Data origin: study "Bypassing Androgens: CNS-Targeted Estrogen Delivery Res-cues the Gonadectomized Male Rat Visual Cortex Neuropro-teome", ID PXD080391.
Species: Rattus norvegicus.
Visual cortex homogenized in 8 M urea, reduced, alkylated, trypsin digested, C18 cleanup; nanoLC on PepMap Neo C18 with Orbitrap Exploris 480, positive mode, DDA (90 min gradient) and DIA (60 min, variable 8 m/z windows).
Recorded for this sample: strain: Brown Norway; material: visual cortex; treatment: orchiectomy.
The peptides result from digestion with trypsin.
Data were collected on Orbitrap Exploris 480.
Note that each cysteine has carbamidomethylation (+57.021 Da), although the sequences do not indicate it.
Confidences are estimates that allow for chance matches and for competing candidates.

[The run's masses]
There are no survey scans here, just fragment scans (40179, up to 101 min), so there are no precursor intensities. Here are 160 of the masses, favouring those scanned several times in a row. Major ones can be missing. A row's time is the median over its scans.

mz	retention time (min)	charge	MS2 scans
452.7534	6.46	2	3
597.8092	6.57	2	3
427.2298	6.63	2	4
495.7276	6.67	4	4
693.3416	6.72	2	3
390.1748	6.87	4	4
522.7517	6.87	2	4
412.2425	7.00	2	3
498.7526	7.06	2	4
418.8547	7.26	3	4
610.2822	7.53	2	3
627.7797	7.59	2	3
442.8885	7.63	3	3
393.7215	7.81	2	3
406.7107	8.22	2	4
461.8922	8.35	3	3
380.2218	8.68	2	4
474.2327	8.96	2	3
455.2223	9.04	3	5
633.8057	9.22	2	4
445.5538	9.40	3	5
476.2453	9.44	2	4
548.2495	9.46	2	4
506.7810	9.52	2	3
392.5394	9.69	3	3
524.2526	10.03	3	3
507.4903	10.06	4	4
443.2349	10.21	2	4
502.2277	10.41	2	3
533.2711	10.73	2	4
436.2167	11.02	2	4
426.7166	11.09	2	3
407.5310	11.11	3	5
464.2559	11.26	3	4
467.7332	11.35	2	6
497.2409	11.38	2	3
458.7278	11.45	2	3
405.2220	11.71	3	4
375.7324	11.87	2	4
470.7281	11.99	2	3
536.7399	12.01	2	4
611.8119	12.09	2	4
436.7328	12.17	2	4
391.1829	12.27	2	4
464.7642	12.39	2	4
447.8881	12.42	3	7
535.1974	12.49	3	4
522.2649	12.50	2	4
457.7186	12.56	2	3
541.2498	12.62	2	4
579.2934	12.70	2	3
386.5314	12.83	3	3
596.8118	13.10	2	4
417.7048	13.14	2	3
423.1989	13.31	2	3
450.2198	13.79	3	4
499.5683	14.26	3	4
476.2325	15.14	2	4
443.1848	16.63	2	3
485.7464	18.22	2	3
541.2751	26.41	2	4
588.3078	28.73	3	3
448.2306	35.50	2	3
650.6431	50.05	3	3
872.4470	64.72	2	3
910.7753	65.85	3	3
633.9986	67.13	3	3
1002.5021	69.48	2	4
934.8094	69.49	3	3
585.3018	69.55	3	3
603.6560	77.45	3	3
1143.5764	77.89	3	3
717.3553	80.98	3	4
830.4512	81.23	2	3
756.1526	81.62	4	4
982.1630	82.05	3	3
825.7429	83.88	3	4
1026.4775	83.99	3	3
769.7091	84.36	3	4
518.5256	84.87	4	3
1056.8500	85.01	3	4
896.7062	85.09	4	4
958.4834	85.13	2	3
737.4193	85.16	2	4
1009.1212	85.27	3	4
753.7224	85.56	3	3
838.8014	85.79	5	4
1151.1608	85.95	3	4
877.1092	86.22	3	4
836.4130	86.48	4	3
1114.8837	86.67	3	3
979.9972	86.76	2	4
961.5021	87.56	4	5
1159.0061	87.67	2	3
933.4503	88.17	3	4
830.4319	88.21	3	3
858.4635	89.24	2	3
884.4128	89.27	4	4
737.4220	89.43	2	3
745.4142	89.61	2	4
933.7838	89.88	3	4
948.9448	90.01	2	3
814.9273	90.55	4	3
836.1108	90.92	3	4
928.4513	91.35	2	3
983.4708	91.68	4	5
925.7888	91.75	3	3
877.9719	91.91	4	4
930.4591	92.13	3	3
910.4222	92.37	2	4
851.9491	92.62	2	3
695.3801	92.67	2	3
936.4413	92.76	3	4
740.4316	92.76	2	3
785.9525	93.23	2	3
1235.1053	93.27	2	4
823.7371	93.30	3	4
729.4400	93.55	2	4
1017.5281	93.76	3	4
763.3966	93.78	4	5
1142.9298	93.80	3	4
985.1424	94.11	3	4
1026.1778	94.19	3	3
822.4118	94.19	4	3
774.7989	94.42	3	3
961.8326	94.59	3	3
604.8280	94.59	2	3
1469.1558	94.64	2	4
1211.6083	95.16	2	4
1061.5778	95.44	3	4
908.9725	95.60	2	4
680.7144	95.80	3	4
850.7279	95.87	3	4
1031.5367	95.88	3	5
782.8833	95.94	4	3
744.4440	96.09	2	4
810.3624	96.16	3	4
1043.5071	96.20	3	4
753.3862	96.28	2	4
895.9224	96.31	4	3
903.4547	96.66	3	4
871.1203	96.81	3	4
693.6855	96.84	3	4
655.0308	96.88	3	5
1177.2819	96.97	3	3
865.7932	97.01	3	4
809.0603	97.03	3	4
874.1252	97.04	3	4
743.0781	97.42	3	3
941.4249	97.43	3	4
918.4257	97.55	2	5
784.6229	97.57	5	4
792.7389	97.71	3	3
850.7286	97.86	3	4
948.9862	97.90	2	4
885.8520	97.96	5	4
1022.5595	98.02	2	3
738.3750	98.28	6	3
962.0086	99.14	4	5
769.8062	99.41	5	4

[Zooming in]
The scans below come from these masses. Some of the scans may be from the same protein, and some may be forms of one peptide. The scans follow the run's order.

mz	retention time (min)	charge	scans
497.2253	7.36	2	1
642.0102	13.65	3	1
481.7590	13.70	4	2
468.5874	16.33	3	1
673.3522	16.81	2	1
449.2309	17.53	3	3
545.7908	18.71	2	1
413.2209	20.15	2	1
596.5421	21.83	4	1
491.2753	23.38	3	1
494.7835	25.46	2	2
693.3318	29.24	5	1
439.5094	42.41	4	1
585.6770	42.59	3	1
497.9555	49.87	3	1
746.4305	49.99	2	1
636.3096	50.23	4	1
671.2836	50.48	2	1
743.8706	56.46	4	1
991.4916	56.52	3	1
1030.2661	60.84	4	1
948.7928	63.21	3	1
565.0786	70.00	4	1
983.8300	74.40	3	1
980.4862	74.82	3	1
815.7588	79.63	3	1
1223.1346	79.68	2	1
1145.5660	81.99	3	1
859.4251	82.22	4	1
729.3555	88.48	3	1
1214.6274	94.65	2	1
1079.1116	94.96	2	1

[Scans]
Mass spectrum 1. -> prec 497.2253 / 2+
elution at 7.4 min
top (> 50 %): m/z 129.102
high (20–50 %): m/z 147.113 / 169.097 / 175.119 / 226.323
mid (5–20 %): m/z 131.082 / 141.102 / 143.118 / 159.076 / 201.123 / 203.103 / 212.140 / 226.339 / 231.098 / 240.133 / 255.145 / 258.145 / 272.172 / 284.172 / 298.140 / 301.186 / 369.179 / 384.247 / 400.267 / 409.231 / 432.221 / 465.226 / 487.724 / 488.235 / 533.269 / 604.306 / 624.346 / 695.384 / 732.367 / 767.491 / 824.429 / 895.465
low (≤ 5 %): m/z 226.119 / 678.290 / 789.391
Annotation:
m/z 175.119: y(1)
m/z 432.221: y(4)
m/z 533.269: y(5)
m/z 604.306: y(6)
m/z 732.367: y(7)
m/z 789.391: y(8)
m/z 465.226: precursor-CH4SO^2
Assignment: M[Oxidation]GGQATGAER, 90%

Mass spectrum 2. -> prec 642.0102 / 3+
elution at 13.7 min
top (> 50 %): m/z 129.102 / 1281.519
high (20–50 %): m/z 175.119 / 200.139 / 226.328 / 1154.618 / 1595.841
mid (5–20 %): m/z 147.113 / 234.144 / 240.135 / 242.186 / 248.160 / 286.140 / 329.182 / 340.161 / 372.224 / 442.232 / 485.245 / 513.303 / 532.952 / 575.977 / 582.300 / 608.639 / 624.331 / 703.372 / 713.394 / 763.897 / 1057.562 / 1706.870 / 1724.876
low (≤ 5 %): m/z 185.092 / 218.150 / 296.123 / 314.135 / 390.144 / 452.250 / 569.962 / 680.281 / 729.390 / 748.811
Annotation:
m/z 175.119: y(1)
m/z 703.372: y(6)
m/z 1057.562: y(9)
m/z 1154.618: y(10)
m/z 1595.841: y(14)
m/z 1724.876: y(15)
m/z 200.139: b(2)
m/z 329.182: b(3)
m/z 1706.870: y(15)-H2O
m/z 296.123: int(EPS-H2O)
m/z 314.135: int(EPS)
m/z 442.232: int(KEPS)
m/z 452.250: int(EKPP)
Assignment: AKEPSEKPPEKPSKSER, 90%

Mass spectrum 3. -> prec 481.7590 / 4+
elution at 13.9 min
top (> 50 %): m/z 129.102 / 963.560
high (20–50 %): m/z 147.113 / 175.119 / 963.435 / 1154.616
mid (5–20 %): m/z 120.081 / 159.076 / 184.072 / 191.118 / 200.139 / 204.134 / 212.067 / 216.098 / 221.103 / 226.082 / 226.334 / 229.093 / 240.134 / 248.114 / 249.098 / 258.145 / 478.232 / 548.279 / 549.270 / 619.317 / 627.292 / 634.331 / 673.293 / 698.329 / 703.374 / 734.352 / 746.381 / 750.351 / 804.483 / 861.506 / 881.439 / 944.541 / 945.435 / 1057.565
Same neutral mass as scan 2, in a different charge state and at about the same time. Recurring here: that scan's b(2), y(1), y(6), y(9) and y(10).
Annotation:
m/z 175.119: y(1)
m/z 703.374: y(6)
m/z 1057.565: y(9)
m/z 1154.616: y(10)
m/z 200.139: b(2)
Assignment: AKEPSEKPPEKPSKSER, 90%

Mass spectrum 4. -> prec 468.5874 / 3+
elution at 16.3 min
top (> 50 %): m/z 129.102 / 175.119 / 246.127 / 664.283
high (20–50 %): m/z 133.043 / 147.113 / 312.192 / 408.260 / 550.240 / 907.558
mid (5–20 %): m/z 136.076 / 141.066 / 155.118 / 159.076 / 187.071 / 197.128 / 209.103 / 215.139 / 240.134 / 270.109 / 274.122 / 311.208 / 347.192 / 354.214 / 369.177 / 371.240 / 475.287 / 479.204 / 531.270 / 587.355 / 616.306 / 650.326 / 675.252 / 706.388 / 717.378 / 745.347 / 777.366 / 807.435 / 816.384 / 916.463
Annotation:
m/z 147.113: y(1)
m/z 347.192: y(3)
m/z 475.287: y(4)
m/z 616.306: b(6)
m/z 745.347: b(7)
m/z 816.384: b(8)
m/z 129.102: y(1)-H2O
Assignment: VRGESSEALKAEK, 90%
Likely co-fragmented peptide: CLNACSGR, 2+, precursor 469.20. Ions: y(1) 175.119, b(2) 274.122, y(4) 479.204, y(5) 550.240, y(6) 664.283, y(7) 777.366

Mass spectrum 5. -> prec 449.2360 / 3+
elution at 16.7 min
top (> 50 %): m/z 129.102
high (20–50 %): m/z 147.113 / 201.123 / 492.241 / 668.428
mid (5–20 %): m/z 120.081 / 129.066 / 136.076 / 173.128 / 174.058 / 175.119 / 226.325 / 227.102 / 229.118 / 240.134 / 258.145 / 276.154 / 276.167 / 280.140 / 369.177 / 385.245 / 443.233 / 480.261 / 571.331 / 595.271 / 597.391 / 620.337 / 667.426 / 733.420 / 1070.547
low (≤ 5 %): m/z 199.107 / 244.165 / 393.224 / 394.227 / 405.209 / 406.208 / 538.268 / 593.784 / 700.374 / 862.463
Annotation:
m/z 175.119: y(1)
m/z 276.167: y(2)
m/z 405.209: y(3)
m/z 492.241: y(4)
m/z 620.337: y(5)
m/z 733.420: y(6)
m/z 862.463: y(7)
m/z 480.261: y(8)^2
m/z 258.145: b(2)
m/z 240.134: b(2)-H2O
m/z 369.177: b(3)-H2O
m/z 595.271: b(5)-H2O
m/z 443.233: precursor-H2O^3
Assignment: EKEPELKSETR, 99%

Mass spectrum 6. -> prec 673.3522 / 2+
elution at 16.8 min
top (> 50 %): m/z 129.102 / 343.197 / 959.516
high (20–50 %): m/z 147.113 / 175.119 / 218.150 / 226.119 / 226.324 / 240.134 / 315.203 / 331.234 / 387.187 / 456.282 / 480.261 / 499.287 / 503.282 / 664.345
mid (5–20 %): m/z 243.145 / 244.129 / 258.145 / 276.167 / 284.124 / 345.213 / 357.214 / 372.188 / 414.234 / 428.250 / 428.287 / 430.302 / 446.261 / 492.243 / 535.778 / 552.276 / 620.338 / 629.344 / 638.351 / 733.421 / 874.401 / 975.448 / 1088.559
The same neutral mass as scan 5, in a different charge state and at about the same time. The peaks in common include that scan's b(2), y(1), y(2), y(4), y(5), y(6) and y(8)^2.
Annotation:
m/z 175.119: y(1)
m/z 276.167: y(2)
m/z 492.243: y(4)
m/z 620.338: y(5)
m/z 733.421: y(6)
m/z 959.516: y(8)
m/z 480.261: y(8)^2
m/z 1088.559: y(9)
m/z 258.145: b(2)
m/z 387.187: b(3)
m/z 535.778: b(9)^2
m/z 240.134: b(2)-H2O
m/z 664.345: precursor-H2O^2
Assignment: EKEPELKSETR, 98%

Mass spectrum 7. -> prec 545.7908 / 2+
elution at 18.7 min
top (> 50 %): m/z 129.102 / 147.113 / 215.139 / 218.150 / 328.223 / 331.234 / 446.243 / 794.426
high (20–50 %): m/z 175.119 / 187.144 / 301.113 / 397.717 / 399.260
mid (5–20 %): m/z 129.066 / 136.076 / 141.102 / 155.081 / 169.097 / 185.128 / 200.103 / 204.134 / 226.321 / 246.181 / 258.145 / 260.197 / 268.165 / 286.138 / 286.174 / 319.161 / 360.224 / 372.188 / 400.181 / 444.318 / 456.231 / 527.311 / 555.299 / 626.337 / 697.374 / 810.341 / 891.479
Annotation:
m/z 175.119: y(1)
m/z 456.231: y(4)
m/z 555.299: y(5)
m/z 626.337: y(6)
m/z 697.374: y(7)
m/z 794.426: y(8)
m/z 397.717: y(8)^2
m/z 891.479: y(9)
m/z 446.243: y(9)^2
m/z 129.066: b(2)
m/z 200.103: b(3)
m/z 258.145: int(AVS)
Assignment: GAAPPAAVSGHR, 99%

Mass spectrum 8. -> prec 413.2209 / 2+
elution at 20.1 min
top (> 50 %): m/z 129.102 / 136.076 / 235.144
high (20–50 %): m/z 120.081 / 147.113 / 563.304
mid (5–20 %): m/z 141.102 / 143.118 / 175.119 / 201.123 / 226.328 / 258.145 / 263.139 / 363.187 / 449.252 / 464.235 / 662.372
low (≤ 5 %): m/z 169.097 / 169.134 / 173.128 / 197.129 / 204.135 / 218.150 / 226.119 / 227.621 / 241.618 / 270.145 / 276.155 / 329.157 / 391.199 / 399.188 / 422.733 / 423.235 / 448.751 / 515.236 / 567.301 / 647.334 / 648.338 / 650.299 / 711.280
Annotation:
m/z 147.113: y(1)
m/z 276.155: y(2)
m/z 363.187: y(3)
m/z 464.235: y(4)
m/z 563.304: y(5)
m/z 662.372: y(6)
m/z 263.139: b(2)
m/z 129.102: y(1)-H2O
m/z 258.145: y(2)-H2O
m/z 235.144: a(2)
m/z 173.128: int(VT-CO)
m/z 201.123: int(VT)
m/z 136.076: Imm-Y
Assignment: YVVTSEK, 99%

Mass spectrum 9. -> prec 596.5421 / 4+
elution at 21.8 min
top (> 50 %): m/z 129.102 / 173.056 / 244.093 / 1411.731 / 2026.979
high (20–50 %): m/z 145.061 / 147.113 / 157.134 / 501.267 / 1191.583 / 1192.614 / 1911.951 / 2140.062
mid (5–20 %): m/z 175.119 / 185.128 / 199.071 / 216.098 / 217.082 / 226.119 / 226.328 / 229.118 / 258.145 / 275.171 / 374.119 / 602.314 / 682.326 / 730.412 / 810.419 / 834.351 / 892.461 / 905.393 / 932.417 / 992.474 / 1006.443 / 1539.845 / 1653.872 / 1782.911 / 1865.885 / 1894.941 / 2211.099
Annotation:
m/z 147.113: y(1)
m/z 275.171: y(2)
m/z 501.267: y(4)
m/z 602.314: y(5)
m/z 730.412: y(6)
m/z 1411.731: y(12)
m/z 1653.872: y(14)
m/z 1782.911: y(15)
m/z 1911.951: y(16)
m/z 2026.979: y(17)
m/z 2140.062: y(18)
m/z 2211.099: y(19)
m/z 173.056: b(2)
m/z 244.093: b(3)
m/z 129.102: y(1)-H2O
m/z 258.145: y(2)-NH3
m/z 1894.941: y(16)-NH3
m/z 145.061: a(2)
m/z 216.098: a(3)
m/z 157.134: int(AL-CO)
m/z 185.128: int(AL)
m/z 229.118: int(LD)
m/z 374.119: int(DEE)
m/z 682.326: int(PGRQQD)
Assignment: DGALDEENKPGRQQDKTPEQK, 99%

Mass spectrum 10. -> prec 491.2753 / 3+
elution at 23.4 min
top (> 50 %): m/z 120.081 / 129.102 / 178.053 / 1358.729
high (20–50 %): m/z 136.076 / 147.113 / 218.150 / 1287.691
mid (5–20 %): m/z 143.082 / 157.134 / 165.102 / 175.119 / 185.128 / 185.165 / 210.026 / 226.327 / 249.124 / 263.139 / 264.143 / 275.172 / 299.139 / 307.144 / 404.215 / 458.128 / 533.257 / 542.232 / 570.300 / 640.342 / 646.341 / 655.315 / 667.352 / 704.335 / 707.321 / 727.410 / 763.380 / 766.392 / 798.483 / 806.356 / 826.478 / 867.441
Annotation:
m/z 147.113: y(1)
m/z 218.150: y(2)
m/z 275.172: y(3)
m/z 404.215: y(4)
m/z 533.257: y(5)
m/z 646.341: y(6)
m/z 1287.691: y(11)
m/z 1358.729: y(12)
m/z 185.128: b(2)
m/z 727.410: b(6)
m/z 826.478: b(7)
m/z 129.102: y(1)-H2O
m/z 157.134: a(2)
m/z 798.483: a(7)
Assignment: LAKREEVLEEGAK, 99%

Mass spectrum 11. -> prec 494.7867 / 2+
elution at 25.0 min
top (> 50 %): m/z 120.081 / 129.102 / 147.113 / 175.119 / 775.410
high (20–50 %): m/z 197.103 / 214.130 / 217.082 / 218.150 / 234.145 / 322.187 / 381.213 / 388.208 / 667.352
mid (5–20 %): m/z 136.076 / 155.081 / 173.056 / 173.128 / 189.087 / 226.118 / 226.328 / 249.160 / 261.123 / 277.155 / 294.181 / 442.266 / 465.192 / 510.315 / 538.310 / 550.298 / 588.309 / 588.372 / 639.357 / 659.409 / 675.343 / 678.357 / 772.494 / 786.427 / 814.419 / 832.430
Annotation:
m/z 147.113: y(1)
m/z 218.150: y(2)
m/z 588.372: y(5)
m/z 659.409: y(6)
m/z 772.494: y(7)
m/z 217.082: b(2)
m/z 129.102: y(1)-H2O
m/z 442.266: y(4)-H2O
m/z 189.087: a(2)
Assignment: SELAKELAK, 99%
Likely co-fragmented peptide: GRPQVEFR, 2+, precursor 494.77. Ions: y(1) 175.119, b(2) 214.130, y(2) 322.187, b(5) 538.310, y(4) 550.298, b(6) 667.352, y(5) 678.357, y(6) 775.410, b(7) 814.419

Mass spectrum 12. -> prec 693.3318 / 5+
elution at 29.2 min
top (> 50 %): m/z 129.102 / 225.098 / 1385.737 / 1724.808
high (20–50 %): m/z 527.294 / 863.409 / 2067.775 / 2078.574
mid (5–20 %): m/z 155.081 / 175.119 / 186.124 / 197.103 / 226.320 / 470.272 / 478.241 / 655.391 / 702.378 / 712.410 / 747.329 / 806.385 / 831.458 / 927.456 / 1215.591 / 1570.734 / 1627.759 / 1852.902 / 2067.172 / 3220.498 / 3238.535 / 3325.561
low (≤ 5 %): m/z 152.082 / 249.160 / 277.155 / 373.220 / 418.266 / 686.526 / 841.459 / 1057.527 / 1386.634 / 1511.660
Annotation:
m/z 175.119: y(1)
m/z 373.220: y(3)
m/z 470.272: y(4)
m/z 527.294: y(5)
m/z 655.391: y(6)
m/z 712.410: y(7)
m/z 841.459: y(8)
m/z 1057.527: y(10)
m/z 1215.591: y(12)
m/z 1570.734: y(15)
m/z 1627.759: y(16)
m/z 1724.808: y(17)
m/z 1852.902: y(18)
m/z 3238.535: y(31)
m/z 3325.561: y(32)
m/z 225.098: b(2)
m/z 478.241: b(5)
m/z 1511.660: b(14)
m/z 3220.498: y(31)-H2O
m/z 747.329: b(14)-H2O^2
m/z 197.103: a(2)
m/z 155.081: int(PG)
m/z 186.124: int(GK)
Assignment: HSPGVSKEDSEEQTVKPGPEEGTSEEGKGPPTR, 99%

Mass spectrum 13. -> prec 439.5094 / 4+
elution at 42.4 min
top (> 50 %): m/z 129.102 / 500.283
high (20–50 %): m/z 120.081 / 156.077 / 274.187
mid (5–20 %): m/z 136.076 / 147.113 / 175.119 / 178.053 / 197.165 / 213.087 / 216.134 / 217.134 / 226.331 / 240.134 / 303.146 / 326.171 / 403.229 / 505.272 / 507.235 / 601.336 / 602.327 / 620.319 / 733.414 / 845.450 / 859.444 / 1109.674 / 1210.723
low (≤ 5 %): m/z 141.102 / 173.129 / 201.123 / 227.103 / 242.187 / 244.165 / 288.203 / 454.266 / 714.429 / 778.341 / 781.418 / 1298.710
Annotation:
m/z 175.119: y(1)
m/z 274.187: y(2)
m/z 403.229: y(3)
m/z 500.283: y(4)
m/z 601.336: y(5)
m/z 845.450: y(7)
m/z 1298.710: y(11)
m/z 242.187: b(2)
m/z 326.171: int(PDL)
m/z 454.266: int(KPDL)
m/z 120.081: Imm-F
Assignment: KLSKPDLKPFTPEVR, 99%

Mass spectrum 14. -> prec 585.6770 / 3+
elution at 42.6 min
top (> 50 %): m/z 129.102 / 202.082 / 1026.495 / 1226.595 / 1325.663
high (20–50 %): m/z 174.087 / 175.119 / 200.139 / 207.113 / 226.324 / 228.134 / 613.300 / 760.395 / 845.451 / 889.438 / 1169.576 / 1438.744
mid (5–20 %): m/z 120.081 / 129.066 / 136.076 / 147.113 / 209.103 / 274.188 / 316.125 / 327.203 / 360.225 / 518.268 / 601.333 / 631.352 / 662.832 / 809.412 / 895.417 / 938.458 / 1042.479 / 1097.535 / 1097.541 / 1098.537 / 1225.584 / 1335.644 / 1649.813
The same neutral mass as scan 13, in a different charge state and at about the same time. Shared peaks include scan 13's y(1), y(2), y(5) and y(7).
Annotation:
m/z 175.119: y(1)
m/z 274.188: y(2)
m/z 601.333: y(5)
m/z 845.451: y(7)
m/z 120.081: Imm-F
Assignment: KLSKPDLKPFTPEVR, 90%

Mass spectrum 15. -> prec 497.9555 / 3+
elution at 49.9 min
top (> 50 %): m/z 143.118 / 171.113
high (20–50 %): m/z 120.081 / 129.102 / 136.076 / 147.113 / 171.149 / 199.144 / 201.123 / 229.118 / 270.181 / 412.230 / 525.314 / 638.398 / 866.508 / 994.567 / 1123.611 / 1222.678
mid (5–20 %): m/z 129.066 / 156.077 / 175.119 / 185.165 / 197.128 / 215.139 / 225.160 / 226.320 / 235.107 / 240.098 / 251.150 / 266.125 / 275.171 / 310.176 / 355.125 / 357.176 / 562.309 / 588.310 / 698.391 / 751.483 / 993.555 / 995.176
Annotation:
m/z 147.113: y(1)
m/z 275.171: y(2)
m/z 412.230: y(3)
m/z 525.314: y(4)
m/z 638.398: y(5)
m/z 751.483: y(6)
m/z 866.508: y(7)
m/z 994.567: y(8)
m/z 1123.611: y(9)
m/z 562.309: y(9)^2
m/z 1222.678: y(10)
m/z 171.113: b(2)
m/z 270.181: b(3)
m/z 129.102: y(1)-H2O
m/z 143.118: a(2)
m/z 171.149: int(VV-CO)
m/z 199.144: int(VV)
m/z 201.123: int(VE-CO)
m/z 229.118: int(VE)
m/z 251.150: int(IH)
m/z 266.125: int(HQ)
m/z 357.176: int(VEQ)
Assignment: VAVVEQDLIIHQK, 99%

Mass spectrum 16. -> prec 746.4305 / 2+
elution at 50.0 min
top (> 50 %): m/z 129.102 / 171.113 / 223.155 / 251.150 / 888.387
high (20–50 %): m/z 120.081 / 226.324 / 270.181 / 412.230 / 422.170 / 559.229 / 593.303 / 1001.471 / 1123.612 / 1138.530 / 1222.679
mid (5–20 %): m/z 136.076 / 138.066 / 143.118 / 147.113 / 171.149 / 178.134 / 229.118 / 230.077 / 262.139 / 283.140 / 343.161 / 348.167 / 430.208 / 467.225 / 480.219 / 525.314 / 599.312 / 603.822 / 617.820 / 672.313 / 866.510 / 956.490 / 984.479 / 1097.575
The same neutral mass as scan 15, in a different charge state and at about the same time. The peaks in common include scan 15's b(2), b(3), y(1), y(3), y(4), y(7), y(9) and y(10).
Annotation:
m/z 147.113: y(1)
m/z 412.230: y(3)
m/z 525.314: y(4)
m/z 866.510: y(7)
m/z 1123.612: y(9)
m/z 1222.679: y(10)
m/z 171.113: b(2)
m/z 270.181: b(3)
m/z 129.102: y(1)-H2O
m/z 143.118: a(2)
Assignment: VAVVEQDLIIHQK, 99%

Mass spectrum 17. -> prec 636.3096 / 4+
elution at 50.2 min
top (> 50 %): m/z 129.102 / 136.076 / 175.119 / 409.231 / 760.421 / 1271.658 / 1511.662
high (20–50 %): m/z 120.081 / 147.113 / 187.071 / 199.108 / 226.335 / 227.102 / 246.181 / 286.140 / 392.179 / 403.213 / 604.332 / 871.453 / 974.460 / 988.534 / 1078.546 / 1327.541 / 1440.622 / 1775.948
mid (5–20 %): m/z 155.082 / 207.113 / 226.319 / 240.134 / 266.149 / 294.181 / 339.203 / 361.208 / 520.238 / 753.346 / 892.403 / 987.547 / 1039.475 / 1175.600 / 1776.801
Annotation:
m/z 175.119: y(1)
m/z 409.231: y(3)
m/z 155.082: b(2)
m/z 1327.541: b(12)
m/z 1440.622: b(13)
m/z 1511.662: b(14)
m/z 1776.801: b(17)-H2O
Assignment: GPVMKAEDDSCHLAPVSIPEPHR, 90%

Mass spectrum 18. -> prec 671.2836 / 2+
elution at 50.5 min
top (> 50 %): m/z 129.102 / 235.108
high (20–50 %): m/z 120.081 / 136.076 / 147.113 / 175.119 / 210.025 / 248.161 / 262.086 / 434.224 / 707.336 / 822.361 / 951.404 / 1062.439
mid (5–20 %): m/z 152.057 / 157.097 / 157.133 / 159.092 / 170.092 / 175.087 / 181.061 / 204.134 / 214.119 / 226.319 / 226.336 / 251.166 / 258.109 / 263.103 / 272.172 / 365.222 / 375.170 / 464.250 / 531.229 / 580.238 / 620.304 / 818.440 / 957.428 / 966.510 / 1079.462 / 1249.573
Annotation:
m/z 147.113: y(1)
m/z 248.161: y(2)
m/z 434.224: y(4)
m/z 620.304: y(5)
m/z 707.336: y(6)
m/z 822.361: y(7)
m/z 951.404: y(8)
m/z 1079.462: y(9)
m/z 263.103: b(2)
m/z 129.102: y(1)-H2O
m/z 1062.439: y(9)-NH3
m/z 531.229: y(9)-H2O^2
m/z 235.108: a(2)
m/z 258.109: int(QE)
m/z 120.081: Imm-F
m/z 159.092: Imm-W
Assignment: DFQEDSWGETK, 99%

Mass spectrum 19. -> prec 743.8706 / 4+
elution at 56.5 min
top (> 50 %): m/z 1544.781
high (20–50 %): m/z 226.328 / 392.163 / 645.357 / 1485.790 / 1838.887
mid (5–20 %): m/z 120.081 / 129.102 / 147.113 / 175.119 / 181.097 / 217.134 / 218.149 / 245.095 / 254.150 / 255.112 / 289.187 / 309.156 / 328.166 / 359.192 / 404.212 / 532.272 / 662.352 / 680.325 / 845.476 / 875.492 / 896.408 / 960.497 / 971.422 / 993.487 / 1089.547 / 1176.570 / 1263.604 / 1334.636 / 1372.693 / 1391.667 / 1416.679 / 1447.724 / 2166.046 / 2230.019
Annotation:
m/z 147.113: y(1)
m/z 875.492: y(8)
m/z 1447.724: y(14)
m/z 1544.781: y(15)
m/z 359.192: b(4)
m/z 129.102: y(1)-H2O
m/z 1372.693: y(13)-H2O
m/z 254.150: b(3)-H2O
m/z 971.422: b(10)-H2O
m/z 120.081: Imm-F
Assignment: ATVSPSTDETPAGTLPGGSFSHSALSVDRK, 60%; or none of these, 40%
Likely co-fragmented peptide: M[Oxidation]PFPVNHGASSEDSLLQDAAK, 3+, precursor 744.02. Ions: y(2) 218.149, b(2) 245.095, y(3) 289.187, b(3) 392.163, y(4) 404.212, y(5) 532.272, y(6) 645.357, y(8) 845.476, b(8) 896.408, y(9) 960.497, y(10) 1089.547, y(11) 1176.570, y(12) 1263.604, y(13) 1334.636, y(14) 1391.667, y(18) 1838.887

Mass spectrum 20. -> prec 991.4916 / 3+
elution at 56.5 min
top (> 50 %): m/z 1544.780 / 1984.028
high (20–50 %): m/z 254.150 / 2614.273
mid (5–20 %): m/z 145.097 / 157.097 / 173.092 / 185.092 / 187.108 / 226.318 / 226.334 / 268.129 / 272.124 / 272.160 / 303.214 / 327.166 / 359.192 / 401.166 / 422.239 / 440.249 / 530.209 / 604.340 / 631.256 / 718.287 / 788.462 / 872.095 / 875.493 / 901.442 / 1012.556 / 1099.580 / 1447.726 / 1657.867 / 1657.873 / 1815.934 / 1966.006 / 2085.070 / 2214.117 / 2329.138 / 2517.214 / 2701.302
Annotation:
m/z 303.214: y(2)
m/z 604.340: y(5)
m/z 788.462: y(7)
m/z 875.493: y(8)
m/z 1012.556: y(9)
m/z 1099.580: y(10)
m/z 1447.726: y(14)
m/z 1544.780: y(15)
m/z 1657.867: y(16)
m/z 1815.934: y(18)
m/z 1984.028: y(20)
m/z 2085.070: y(21)
m/z 2214.117: y(22)
m/z 2329.138: y(23)
m/z 2517.214: y(25)
m/z 2614.273: y(26)
m/z 2701.302: y(27)
m/z 173.092: b(2)
m/z 272.160: b(3)
m/z 359.192: b(4)
m/z 1966.006: y(20)-H2O
m/z 254.150: b(3)-H2O
m/z 145.097: a(2)
m/z 157.097: int(SP-CO)
m/z 185.092: int(SP)
m/z 187.108: int(VS)
m/z 272.124: int(SPS)
m/z 327.166: int(TPAG)
m/z 401.166: int(PSTD)
m/z 440.249: int(PAGTL)
m/z 530.209: int(PSTDE)
m/z 631.256: int(PSTDET)
Assignment: ATVSPSTDETPAGTLPGGSFSHSALSVDRK, 99%

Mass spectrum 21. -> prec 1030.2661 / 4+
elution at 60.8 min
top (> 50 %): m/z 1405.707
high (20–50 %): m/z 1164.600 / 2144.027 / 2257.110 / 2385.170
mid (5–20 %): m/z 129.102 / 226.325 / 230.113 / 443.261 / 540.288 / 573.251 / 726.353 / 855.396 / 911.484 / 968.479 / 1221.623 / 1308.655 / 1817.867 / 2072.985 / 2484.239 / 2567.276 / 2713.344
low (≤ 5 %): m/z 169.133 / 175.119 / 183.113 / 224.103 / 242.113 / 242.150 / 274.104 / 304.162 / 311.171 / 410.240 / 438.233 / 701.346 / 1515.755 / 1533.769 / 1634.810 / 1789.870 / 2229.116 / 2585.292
Annotation:
m/z 175.119: y(1)
m/z 304.162: y(2)
m/z 540.288: y(4)
m/z 726.353: y(6)
m/z 855.396: y(7)
m/z 968.479: y(8)
m/z 1164.600: y(10)
m/z 1221.623: y(11)
m/z 1308.655: y(12)
m/z 1405.707: y(13)
m/z 1533.769: y(14)
m/z 1634.810: y(15)
m/z 274.104: b(3)
m/z 573.251: b(6)
m/z 701.346: b(7)
m/z 911.484: b(9)
m/z 1817.867: b(18)
m/z 2072.985: b(21)
m/z 2144.027: b(22)
m/z 2257.110: b(23)
m/z 2385.170: b(24)
m/z 2484.239: b(25)
m/z 2585.292: b(26)
m/z 2713.344: b(27)
m/z 1789.870: b(36)^2
m/z 1515.755: y(14)-H2O
m/z 2567.276: b(26)-H2O
m/z 2229.116: a(23)
m/z 224.103: int(PSG-H2O)
m/z 230.113: int(TQ)
m/z 242.113: int(PSG)
m/z 242.150: int(IQ)
m/z 438.233: int(PSGPV)
Assignment: DTGLGEKPLPADATEQGHPSAAIQVTQPSGPVLEGEHVER, 99%

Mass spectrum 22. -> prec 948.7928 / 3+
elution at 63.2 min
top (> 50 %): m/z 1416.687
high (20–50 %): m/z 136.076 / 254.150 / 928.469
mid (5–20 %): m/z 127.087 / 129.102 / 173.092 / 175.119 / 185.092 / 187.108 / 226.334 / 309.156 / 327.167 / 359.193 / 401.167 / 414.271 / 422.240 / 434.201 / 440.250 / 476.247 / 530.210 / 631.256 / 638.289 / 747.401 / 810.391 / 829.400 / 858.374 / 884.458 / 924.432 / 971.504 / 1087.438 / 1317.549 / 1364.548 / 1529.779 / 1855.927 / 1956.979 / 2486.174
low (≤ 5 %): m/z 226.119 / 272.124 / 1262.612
Compared with scan 20, the neutral mass is about 128.10 Da lighter. Recurring here: that scan's b(2) and b(4). Shifted by that mass: scan 20's y(2) to 175.119 (y(1) here), y(5) to 476.247 (y(4) here), y(8) to 747.401 (y(7) here), y(9) to 884.458 (y(8) here), y(15) to 1416.687 (y(14) here).
Annotation:
m/z 175.119: y(1)
m/z 476.247: y(4)
m/z 747.401: y(7)
m/z 884.458: y(8)
m/z 1262.612: y(12)
m/z 1416.687: y(14)
m/z 1529.779: y(15)
m/z 1855.927: y(19)
m/z 928.469: y(19)^2
m/z 1956.979: y(20)
m/z 2486.174: y(25)
m/z 173.092: b(2)
m/z 359.193: b(4)
m/z 254.150: b(3)-H2O
m/z 185.092: int(SP)
m/z 187.108: int(VS)
m/z 226.119: int(PAG)
m/z 272.124: int(SPS)
m/z 327.167: int(TPAG)
m/z 401.167: int(PSTD)
m/z 440.250: int(PAGTL)
m/z 530.210: int(PSTDE)
m/z 631.256: int(PSTDET)
Assignment: ATVSPSTDETPAGTLPGGSFSHSALSVDR, 90%

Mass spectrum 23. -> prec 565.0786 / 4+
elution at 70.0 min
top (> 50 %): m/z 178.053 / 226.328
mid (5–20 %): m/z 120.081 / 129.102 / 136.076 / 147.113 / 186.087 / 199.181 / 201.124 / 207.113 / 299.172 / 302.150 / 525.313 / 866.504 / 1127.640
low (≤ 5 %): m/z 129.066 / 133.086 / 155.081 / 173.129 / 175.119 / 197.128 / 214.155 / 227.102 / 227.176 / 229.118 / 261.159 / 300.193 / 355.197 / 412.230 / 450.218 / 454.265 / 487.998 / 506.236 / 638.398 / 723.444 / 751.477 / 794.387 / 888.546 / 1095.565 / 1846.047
Relative to scan 16, this peptide measures about 765.44 Da heavier. Recurring here: that scan's y(1), y(3), y(4) and y(7).
Annotation:
m/z 147.113: y(1)
m/z 412.230: y(3)
m/z 525.313: y(4)
m/z 638.398: y(5)
m/z 751.477: y(6)
m/z 866.504: y(7)
m/z 186.087: b(2)
m/z 299.172: b(3)
m/z 1846.047: b(17)
m/z 129.102: y(1)-H2O
Assignment: GQILPEKVAVVEQDLIIHQK, 90%

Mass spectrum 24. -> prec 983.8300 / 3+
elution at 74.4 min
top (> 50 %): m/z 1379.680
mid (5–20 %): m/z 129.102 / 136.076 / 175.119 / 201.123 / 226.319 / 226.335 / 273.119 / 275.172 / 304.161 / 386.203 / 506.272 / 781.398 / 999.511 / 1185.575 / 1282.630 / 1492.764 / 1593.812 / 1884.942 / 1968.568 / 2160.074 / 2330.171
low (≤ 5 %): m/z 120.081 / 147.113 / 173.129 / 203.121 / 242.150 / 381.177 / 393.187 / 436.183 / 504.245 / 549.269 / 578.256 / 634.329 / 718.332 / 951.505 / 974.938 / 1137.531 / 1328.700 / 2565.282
Annotation:
m/z 175.119: y(1)
m/z 304.161: y(2)
m/z 718.332: y(6)
m/z 999.511: y(9)
m/z 1185.575: y(11)
m/z 1282.630: y(12)
m/z 1379.680: y(13)
m/z 1492.764: y(14)
m/z 1593.812: y(15)
m/z 1884.942: y(18)
m/z 2160.074: y(21)
m/z 2330.171: y(23)
m/z 201.123: b(2)
m/z 386.203: b(4)
m/z 549.269: b(5)
m/z 173.129: a(2)
m/z 242.150: int(AAV)
m/z 273.119: int(SGQ)
m/z 381.177: int(PPGE)
m/z 393.187: int(PGHT)
m/z 436.183: int(SGQY)
m/z 506.272: int(PGHTL)
m/z 120.081: Imm-F
m/z 136.076: Imm-Y
Assignment: LSGQYAAVFGAPGHTLPPGEPALGEVEER, 99%

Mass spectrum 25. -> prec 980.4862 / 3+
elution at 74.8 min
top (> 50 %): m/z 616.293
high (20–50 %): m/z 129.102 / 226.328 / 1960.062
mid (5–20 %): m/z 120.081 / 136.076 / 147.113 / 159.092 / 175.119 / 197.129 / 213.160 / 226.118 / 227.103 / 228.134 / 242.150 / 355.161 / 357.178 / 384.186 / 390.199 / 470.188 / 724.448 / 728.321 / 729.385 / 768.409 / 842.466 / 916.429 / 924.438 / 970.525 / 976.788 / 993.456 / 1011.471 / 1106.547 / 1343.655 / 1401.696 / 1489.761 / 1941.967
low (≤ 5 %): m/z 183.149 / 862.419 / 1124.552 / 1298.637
Annotation:
m/z 147.113: y(1)
m/z 390.199: y(3)
m/z 616.293: y(5)
m/z 729.385: y(6)
m/z 842.466: y(7)
m/z 970.525: y(8)
m/z 1401.696: y(12)
m/z 1106.547: y(21)^2
m/z 384.186: b(4)
m/z 728.321: b(7)
m/z 924.438: b(9)
m/z 1011.471: b(10)
m/z 1124.552: b(11)
m/z 129.102: y(1)-H2O
m/z 993.456: b(10)-H2O
m/z 197.129: int(PV)
m/z 226.118: int(PQ)
m/z 227.103: int(PE)
m/z 242.150: int(IQ)
m/z 355.161: int(PEQ)
m/z 470.188: int(PEQD)
Assignment: SPQAQDTPVSIAGGQTGCTIQLLPEQDK, 90%

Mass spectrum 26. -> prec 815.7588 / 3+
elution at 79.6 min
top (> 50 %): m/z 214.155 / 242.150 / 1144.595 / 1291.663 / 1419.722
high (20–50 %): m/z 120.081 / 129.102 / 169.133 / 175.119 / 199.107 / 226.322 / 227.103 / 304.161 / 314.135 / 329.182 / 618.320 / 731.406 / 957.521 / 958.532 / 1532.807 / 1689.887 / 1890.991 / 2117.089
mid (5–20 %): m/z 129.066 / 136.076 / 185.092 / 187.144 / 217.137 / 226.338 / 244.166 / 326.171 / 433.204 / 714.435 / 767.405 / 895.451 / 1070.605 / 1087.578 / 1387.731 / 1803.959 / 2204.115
Annotation:
m/z 175.119: y(1)
m/z 304.161: y(2)
m/z 433.204: y(3)
m/z 618.320: y(5)
m/z 731.406: y(6)
m/z 958.532: y(8)
m/z 1087.578: y(9)
m/z 1144.595: y(10)
m/z 1291.663: y(11)
m/z 1419.722: y(12)
m/z 1532.807: y(13)
m/z 1803.959: y(16)
m/z 1890.991: y(17)
m/z 2117.089: y(19)
m/z 2204.115: y(20)
m/z 242.150: b(2)
m/z 329.182: b(3)
m/z 895.451: b(9)-H2O
m/z 214.155: a(2)
m/z 185.092: int(SP)
m/z 199.107: int(PE-CO)
m/z 227.103: int(PE)
m/z 314.135: int(SPE)
m/z 120.081: Imm-F
Assignment: QLSPESLGTLQFGELNLGKEER, 99%

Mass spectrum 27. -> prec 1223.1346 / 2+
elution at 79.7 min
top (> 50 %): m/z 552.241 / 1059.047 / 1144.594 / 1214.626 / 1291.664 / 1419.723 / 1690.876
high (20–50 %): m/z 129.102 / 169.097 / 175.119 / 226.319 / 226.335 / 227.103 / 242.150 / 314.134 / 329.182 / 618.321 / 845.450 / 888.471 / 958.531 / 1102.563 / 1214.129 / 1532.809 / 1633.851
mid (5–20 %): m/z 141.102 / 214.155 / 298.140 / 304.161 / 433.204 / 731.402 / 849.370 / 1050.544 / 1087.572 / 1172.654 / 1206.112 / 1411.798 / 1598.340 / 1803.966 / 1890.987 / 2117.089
Same neutral mass as scan 26, at another charge and at about the same time. Recurring here: that scan's y(9), y(10), y(11), y(12), y(13), y(16), y(17) and y(19).
Annotation:
m/z 175.119: y(1)
m/z 304.161: y(2)
m/z 433.204: y(3)
m/z 618.321: y(5)
m/z 731.402: y(6)
m/z 845.450: y(7)
m/z 958.531: y(8)
m/z 1087.572: y(9)
m/z 1144.594: y(10)
m/z 1291.664: y(11)
m/z 1419.723: y(12)
m/z 1532.809: y(13)
m/z 1633.851: y(14)
m/z 1690.876: y(15)
m/z 1803.966: y(16)
m/z 1890.987: y(17)
m/z 2117.089: y(19)
m/z 1059.047: y(19)^2
m/z 1102.563: y(20)^2
m/z 242.150: b(2)
m/z 329.182: b(3)
m/z 214.155: a(2)
m/z 1214.129: precursor-H2O^2
m/z 1214.626: precursor-NH3^2
m/z 227.103: int(PE)
m/z 314.134: int(SPE)
Assignment: QLSPESLGTLQFGELNLGKEER, 99%

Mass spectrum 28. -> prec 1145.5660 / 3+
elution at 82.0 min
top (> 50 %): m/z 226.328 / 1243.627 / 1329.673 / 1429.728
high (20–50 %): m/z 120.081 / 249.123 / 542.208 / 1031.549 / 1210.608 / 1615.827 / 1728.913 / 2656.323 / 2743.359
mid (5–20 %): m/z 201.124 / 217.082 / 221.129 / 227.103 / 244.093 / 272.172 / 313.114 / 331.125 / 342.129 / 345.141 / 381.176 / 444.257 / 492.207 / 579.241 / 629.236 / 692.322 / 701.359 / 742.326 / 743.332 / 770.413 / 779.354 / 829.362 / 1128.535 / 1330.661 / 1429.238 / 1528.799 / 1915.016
Annotation:
m/z 272.172: y(2)
m/z 444.257: y(4)
m/z 701.359: y(6)
m/z 1031.549: y(9)
m/z 1243.627: y(11)
m/z 1330.661: y(12)
m/z 1429.728: y(13)
m/z 1528.799: y(14)
m/z 1615.827: y(15)
m/z 1728.913: y(16)
m/z 1915.016: y(18)
m/z 2656.323: y(25)
m/z 2743.359: y(26)
m/z 249.123: b(2)
m/z 492.207: b(4)
m/z 579.241: b(5)
m/z 692.322: b(6)
m/z 779.354: b(7)
m/z 221.129: a(2)
m/z 201.124: int(SL)
m/z 217.082: int(TD)
m/z 227.103: int(PE)
m/z 244.093: int(DQ)
m/z 313.114: int(DQS-H2O)
m/z 331.125: int(DQS)
m/z 342.129: int(PED)
m/z 345.141: int(TDQ)
m/z 542.208: int(PEDAE)
m/z 120.081: Imm-F
Assignment: FTDQSLSPEDAESLSVLSVVSPDTTKQEATPR, 99%

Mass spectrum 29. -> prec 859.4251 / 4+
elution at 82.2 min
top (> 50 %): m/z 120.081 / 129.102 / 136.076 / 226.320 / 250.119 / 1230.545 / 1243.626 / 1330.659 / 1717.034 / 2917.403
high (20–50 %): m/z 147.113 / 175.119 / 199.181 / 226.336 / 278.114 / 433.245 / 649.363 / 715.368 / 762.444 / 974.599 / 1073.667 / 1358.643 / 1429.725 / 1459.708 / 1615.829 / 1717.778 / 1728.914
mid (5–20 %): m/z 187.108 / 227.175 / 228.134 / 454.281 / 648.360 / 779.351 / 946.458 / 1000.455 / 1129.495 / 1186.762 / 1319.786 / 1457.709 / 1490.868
The same neutral mass as scan 28, at another charge and at about the same time. Recurring here: that scan's b(7), y(11), y(12), y(13), y(15) and y(16).
Annotation:
m/z 175.119: y(1)
m/z 1243.626: y(11)
m/z 1330.659: y(12)
m/z 1429.725: y(13)
m/z 715.368: y(13)^2
m/z 1615.829: y(15)
m/z 1728.914: y(16)
m/z 779.351: b(7)
m/z 120.081: Imm-F
Assignment: FTDQSLSPEDAESLSVLSVVSPDTTKQEATPR, 60%; or none of these, 40%
Likely co-fragmented peptide: NYNQPSEVTDRYDLGQVVKTEEFCEIFR, 4+, precursor 859.91. Ions: b(2) 278.114, y(7) 1000.455, y(8) 1129.495, y(9) 1230.545, y(10) 1358.643, y(11) 1457.709, y(24) 2917.403

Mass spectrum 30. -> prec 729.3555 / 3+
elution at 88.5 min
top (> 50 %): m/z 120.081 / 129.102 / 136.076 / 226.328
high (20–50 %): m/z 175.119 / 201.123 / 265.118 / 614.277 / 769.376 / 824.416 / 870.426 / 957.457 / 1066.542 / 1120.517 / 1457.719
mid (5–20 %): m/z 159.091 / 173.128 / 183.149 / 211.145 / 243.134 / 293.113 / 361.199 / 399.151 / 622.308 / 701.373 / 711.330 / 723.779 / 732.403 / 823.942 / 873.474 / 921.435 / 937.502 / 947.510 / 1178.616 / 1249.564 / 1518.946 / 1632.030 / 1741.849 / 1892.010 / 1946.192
Annotation:
m/z 175.119: y(1)
m/z 361.199: y(2)
m/z 622.308: y(4)
m/z 769.376: y(5)
m/z 870.426: y(6)
m/z 957.457: y(7)
m/z 1120.517: y(8)
m/z 1249.564: y(9)
m/z 614.277: b(6)
m/z 711.330: b(7)
m/z 824.416: b(8)
m/z 937.502: b(9)
m/z 1066.542: b(10)
m/z 1457.719: y(11)-H2O
m/z 183.149: int(PL-CO)
m/z 211.145: int(PL)
m/z 243.134: int(LE)
m/z 265.118: int(EY-CO)
m/z 293.113: int(EY)
m/z 399.151: int(PEGD)
m/z 120.081: Imm-F
m/z 136.076: Imm-Y
m/z 159.091: Imm-W
Assignment: KSPEGDPLLEYSTFNFWR, 99%

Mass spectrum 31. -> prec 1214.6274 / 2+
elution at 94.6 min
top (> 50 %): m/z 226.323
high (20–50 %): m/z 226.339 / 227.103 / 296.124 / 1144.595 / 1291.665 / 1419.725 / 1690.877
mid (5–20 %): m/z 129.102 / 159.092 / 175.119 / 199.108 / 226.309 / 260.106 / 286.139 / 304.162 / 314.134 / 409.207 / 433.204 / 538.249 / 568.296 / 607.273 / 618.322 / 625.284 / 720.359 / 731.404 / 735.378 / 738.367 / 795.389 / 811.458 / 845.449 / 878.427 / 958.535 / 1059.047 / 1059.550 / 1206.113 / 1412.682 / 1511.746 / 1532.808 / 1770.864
Relative to scan 26, this peptide measures about 17.01 Da lighter. The peaks in common include that scan's y(3), y(5), y(6), y(8), y(10), y(11), y(12) and y(13).
Annotation:
m/z 175.119: y(1)
m/z 304.162: y(2)
m/z 433.204: y(3)
m/z 618.322: y(5)
m/z 731.404: y(6)
m/z 845.449: y(7)
m/z 958.535: y(8)
m/z 1144.595: y(10)
m/z 1291.665: y(11)
m/z 1419.725: y(12)
m/z 1532.808: y(13)
m/z 1690.877: y(15)
m/z 1059.047: y(19)^2
m/z 409.207: b(4)
m/z 538.249: b(5)
m/z 625.284: b(6)
m/z 738.367: b(7)
m/z 795.389: b(8)
m/z 607.273: b(6)-H2O
m/z 720.359: b(7)-H2O
m/z 878.427: b(9)-H2O
m/z 1206.113: precursor-NH3^2
m/z 199.108: int(PE-CO)
m/z 227.103: int(PE)
m/z 296.124: int(SPE-H2O)
m/z 314.134: int(SPE)
m/z 1059.550: y(19)^2 13C
Assignment: [Gln->pyro-Glu]-QLSPESLGTLQFGELNLGKEER, 90%
Likely co-fragmented peptide: DGDWWTGTVGETSGVFPSNYVR, 2+, precursor 1215.55. Ions: y(6) 735.378, y(13) 1412.682, y(14) 1511.746, y(17) 1770.864

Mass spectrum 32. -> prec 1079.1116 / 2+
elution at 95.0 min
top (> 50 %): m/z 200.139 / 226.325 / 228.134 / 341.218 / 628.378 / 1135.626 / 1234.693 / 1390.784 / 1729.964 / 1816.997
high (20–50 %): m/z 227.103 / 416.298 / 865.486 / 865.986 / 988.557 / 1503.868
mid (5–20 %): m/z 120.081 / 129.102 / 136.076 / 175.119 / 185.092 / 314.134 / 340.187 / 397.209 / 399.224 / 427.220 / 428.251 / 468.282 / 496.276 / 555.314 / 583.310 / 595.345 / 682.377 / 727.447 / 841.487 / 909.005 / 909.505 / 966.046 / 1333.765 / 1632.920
Annotation:
m/z 175.119: y(1)
m/z 416.298: y(3)
m/z 628.378: y(5)
m/z 727.447: y(6)
m/z 841.487: y(7)
m/z 988.557: y(8)
m/z 1135.626: y(9)
m/z 1234.693: y(10)
m/z 1333.765: y(11)
m/z 1390.784: y(12)
m/z 1503.868: y(13)
m/z 1632.920: y(14)
m/z 1729.964: y(15)
m/z 865.486: y(15)^2
m/z 1816.997: y(16)
m/z 909.005: y(16)^2
m/z 228.134: b(2)
m/z 341.218: b(3)
m/z 428.251: b(4)
m/z 200.139: a(2)
m/z 185.092: int(SP)
m/z 227.103: int(PE)
m/z 314.134: int(SPE)
m/z 340.187: int(PEL)
m/z 397.209: int(PELG)
m/z 399.224: int(ELGV)
m/z 427.220: int(ISPE)
m/z 496.276: int(PELGV)
m/z 595.345: int(PELGVV)
m/z 120.081: Imm-F
m/z 865.986: y(15)^2 13C
m/z 909.505: y(16)^2 13C
Assignment: NLISPELGVVFFNVPDKLR, 99%

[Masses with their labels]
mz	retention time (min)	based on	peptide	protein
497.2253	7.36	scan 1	M[Oxidation]GGQATGAER	Mllt11
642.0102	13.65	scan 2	AKEPSEKPPEKPSKSER	Map1a
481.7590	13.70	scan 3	AKEPSEKPPEKPSKSER	Map1a
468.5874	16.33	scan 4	VRGESSEALKAEK	Map1a
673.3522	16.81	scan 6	EKEPELKSETR	Map1a
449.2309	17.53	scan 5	EKEPELKSETR	Map1a
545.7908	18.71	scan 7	GAAPPAAVSGHR	Map1a
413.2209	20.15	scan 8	YVVTSEK	Map1a
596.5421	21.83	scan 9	DGALDEENKPGRQQDKTPEQK	Map1a
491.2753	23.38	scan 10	LAKREEVLEEGAK	Map1a
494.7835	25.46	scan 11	SELAKELAK	Map1a
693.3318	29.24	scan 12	HSPGVSKEDSEEQTVKPGPEEGTSEEGKGPPTR	Map1a
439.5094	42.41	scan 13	KLSKPDLKPFTPEVR	Map1a
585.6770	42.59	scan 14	KLSKPDLKPFTPEVR	Map1a
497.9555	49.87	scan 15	VAVVEQDLIIHQK	Map1a
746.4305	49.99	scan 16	VAVVEQDLIIHQK	Map1a
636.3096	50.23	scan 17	GPVMKAEDDSCHLAPVSIPEPHR	Map1a
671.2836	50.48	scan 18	DFQEDSWGETK	Map1a
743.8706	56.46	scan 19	ATVSPSTDETPAGTLPGGSFSHSALSVDRK (uncertain)	Map1a, if the peptide is right
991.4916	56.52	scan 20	ATVSPSTDETPAGTLPGGSFSHSALSVDRK	Map1a
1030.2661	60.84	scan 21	DTGLGEKPLPADATEQGHPSAAIQVTQPSGPVLEGEHVER	Map1a
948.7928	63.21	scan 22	ATVSPSTDETPAGTLPGGSFSHSALSVDR	Map1a
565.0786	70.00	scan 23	GQILPEKVAVVEQDLIIHQK	Map1a
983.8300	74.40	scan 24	LSGQYAAVFGAPGHTLPPGEPALGEVEER	Map1a
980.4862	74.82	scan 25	SPQAQDTPVSIAGGQTGCTIQLLPEQDK	a variant or close relative of Map1a
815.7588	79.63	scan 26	QLSPESLGTLQFGELNLGKEER	Map1a
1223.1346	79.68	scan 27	QLSPESLGTLQFGELNLGKEER	Map1a
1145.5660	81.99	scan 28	FTDQSLSPEDAESLSVLSVVSPDTTKQEATPR	Map1a
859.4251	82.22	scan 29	FTDQSLSPEDAESLSVLSVVSPDTTKQEATPR (uncertain)	Map1a, if the peptide is right
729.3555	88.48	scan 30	KSPEGDPLLEYSTFNFWR	Mllt11
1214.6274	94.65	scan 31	[Gln->pyro-Glu]-QLSPESLGTLQFGELNLGKEER	Map1a
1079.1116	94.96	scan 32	NLISPELGVVFFNVPDKLR	Map1a

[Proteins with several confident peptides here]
- Scans 1 and 30: 2 peptides of Protein AF1q (Mllt11, Q5M971). These scans cover residues 49-76 of its 90 residues.
- Scans 2, 3, 4, 5, 6, 7, 8, 9, 10, 11, 12, 13, 14, 15, 16, 17, 18, 20, 21, 22, 23, 24, 25, 26, 27, 28, 31 and 32: 22 peptides of Microtubule-associated protein 1A (Map1a, P34926) or of its close relatives. Scans 19 and 29 may belong here too.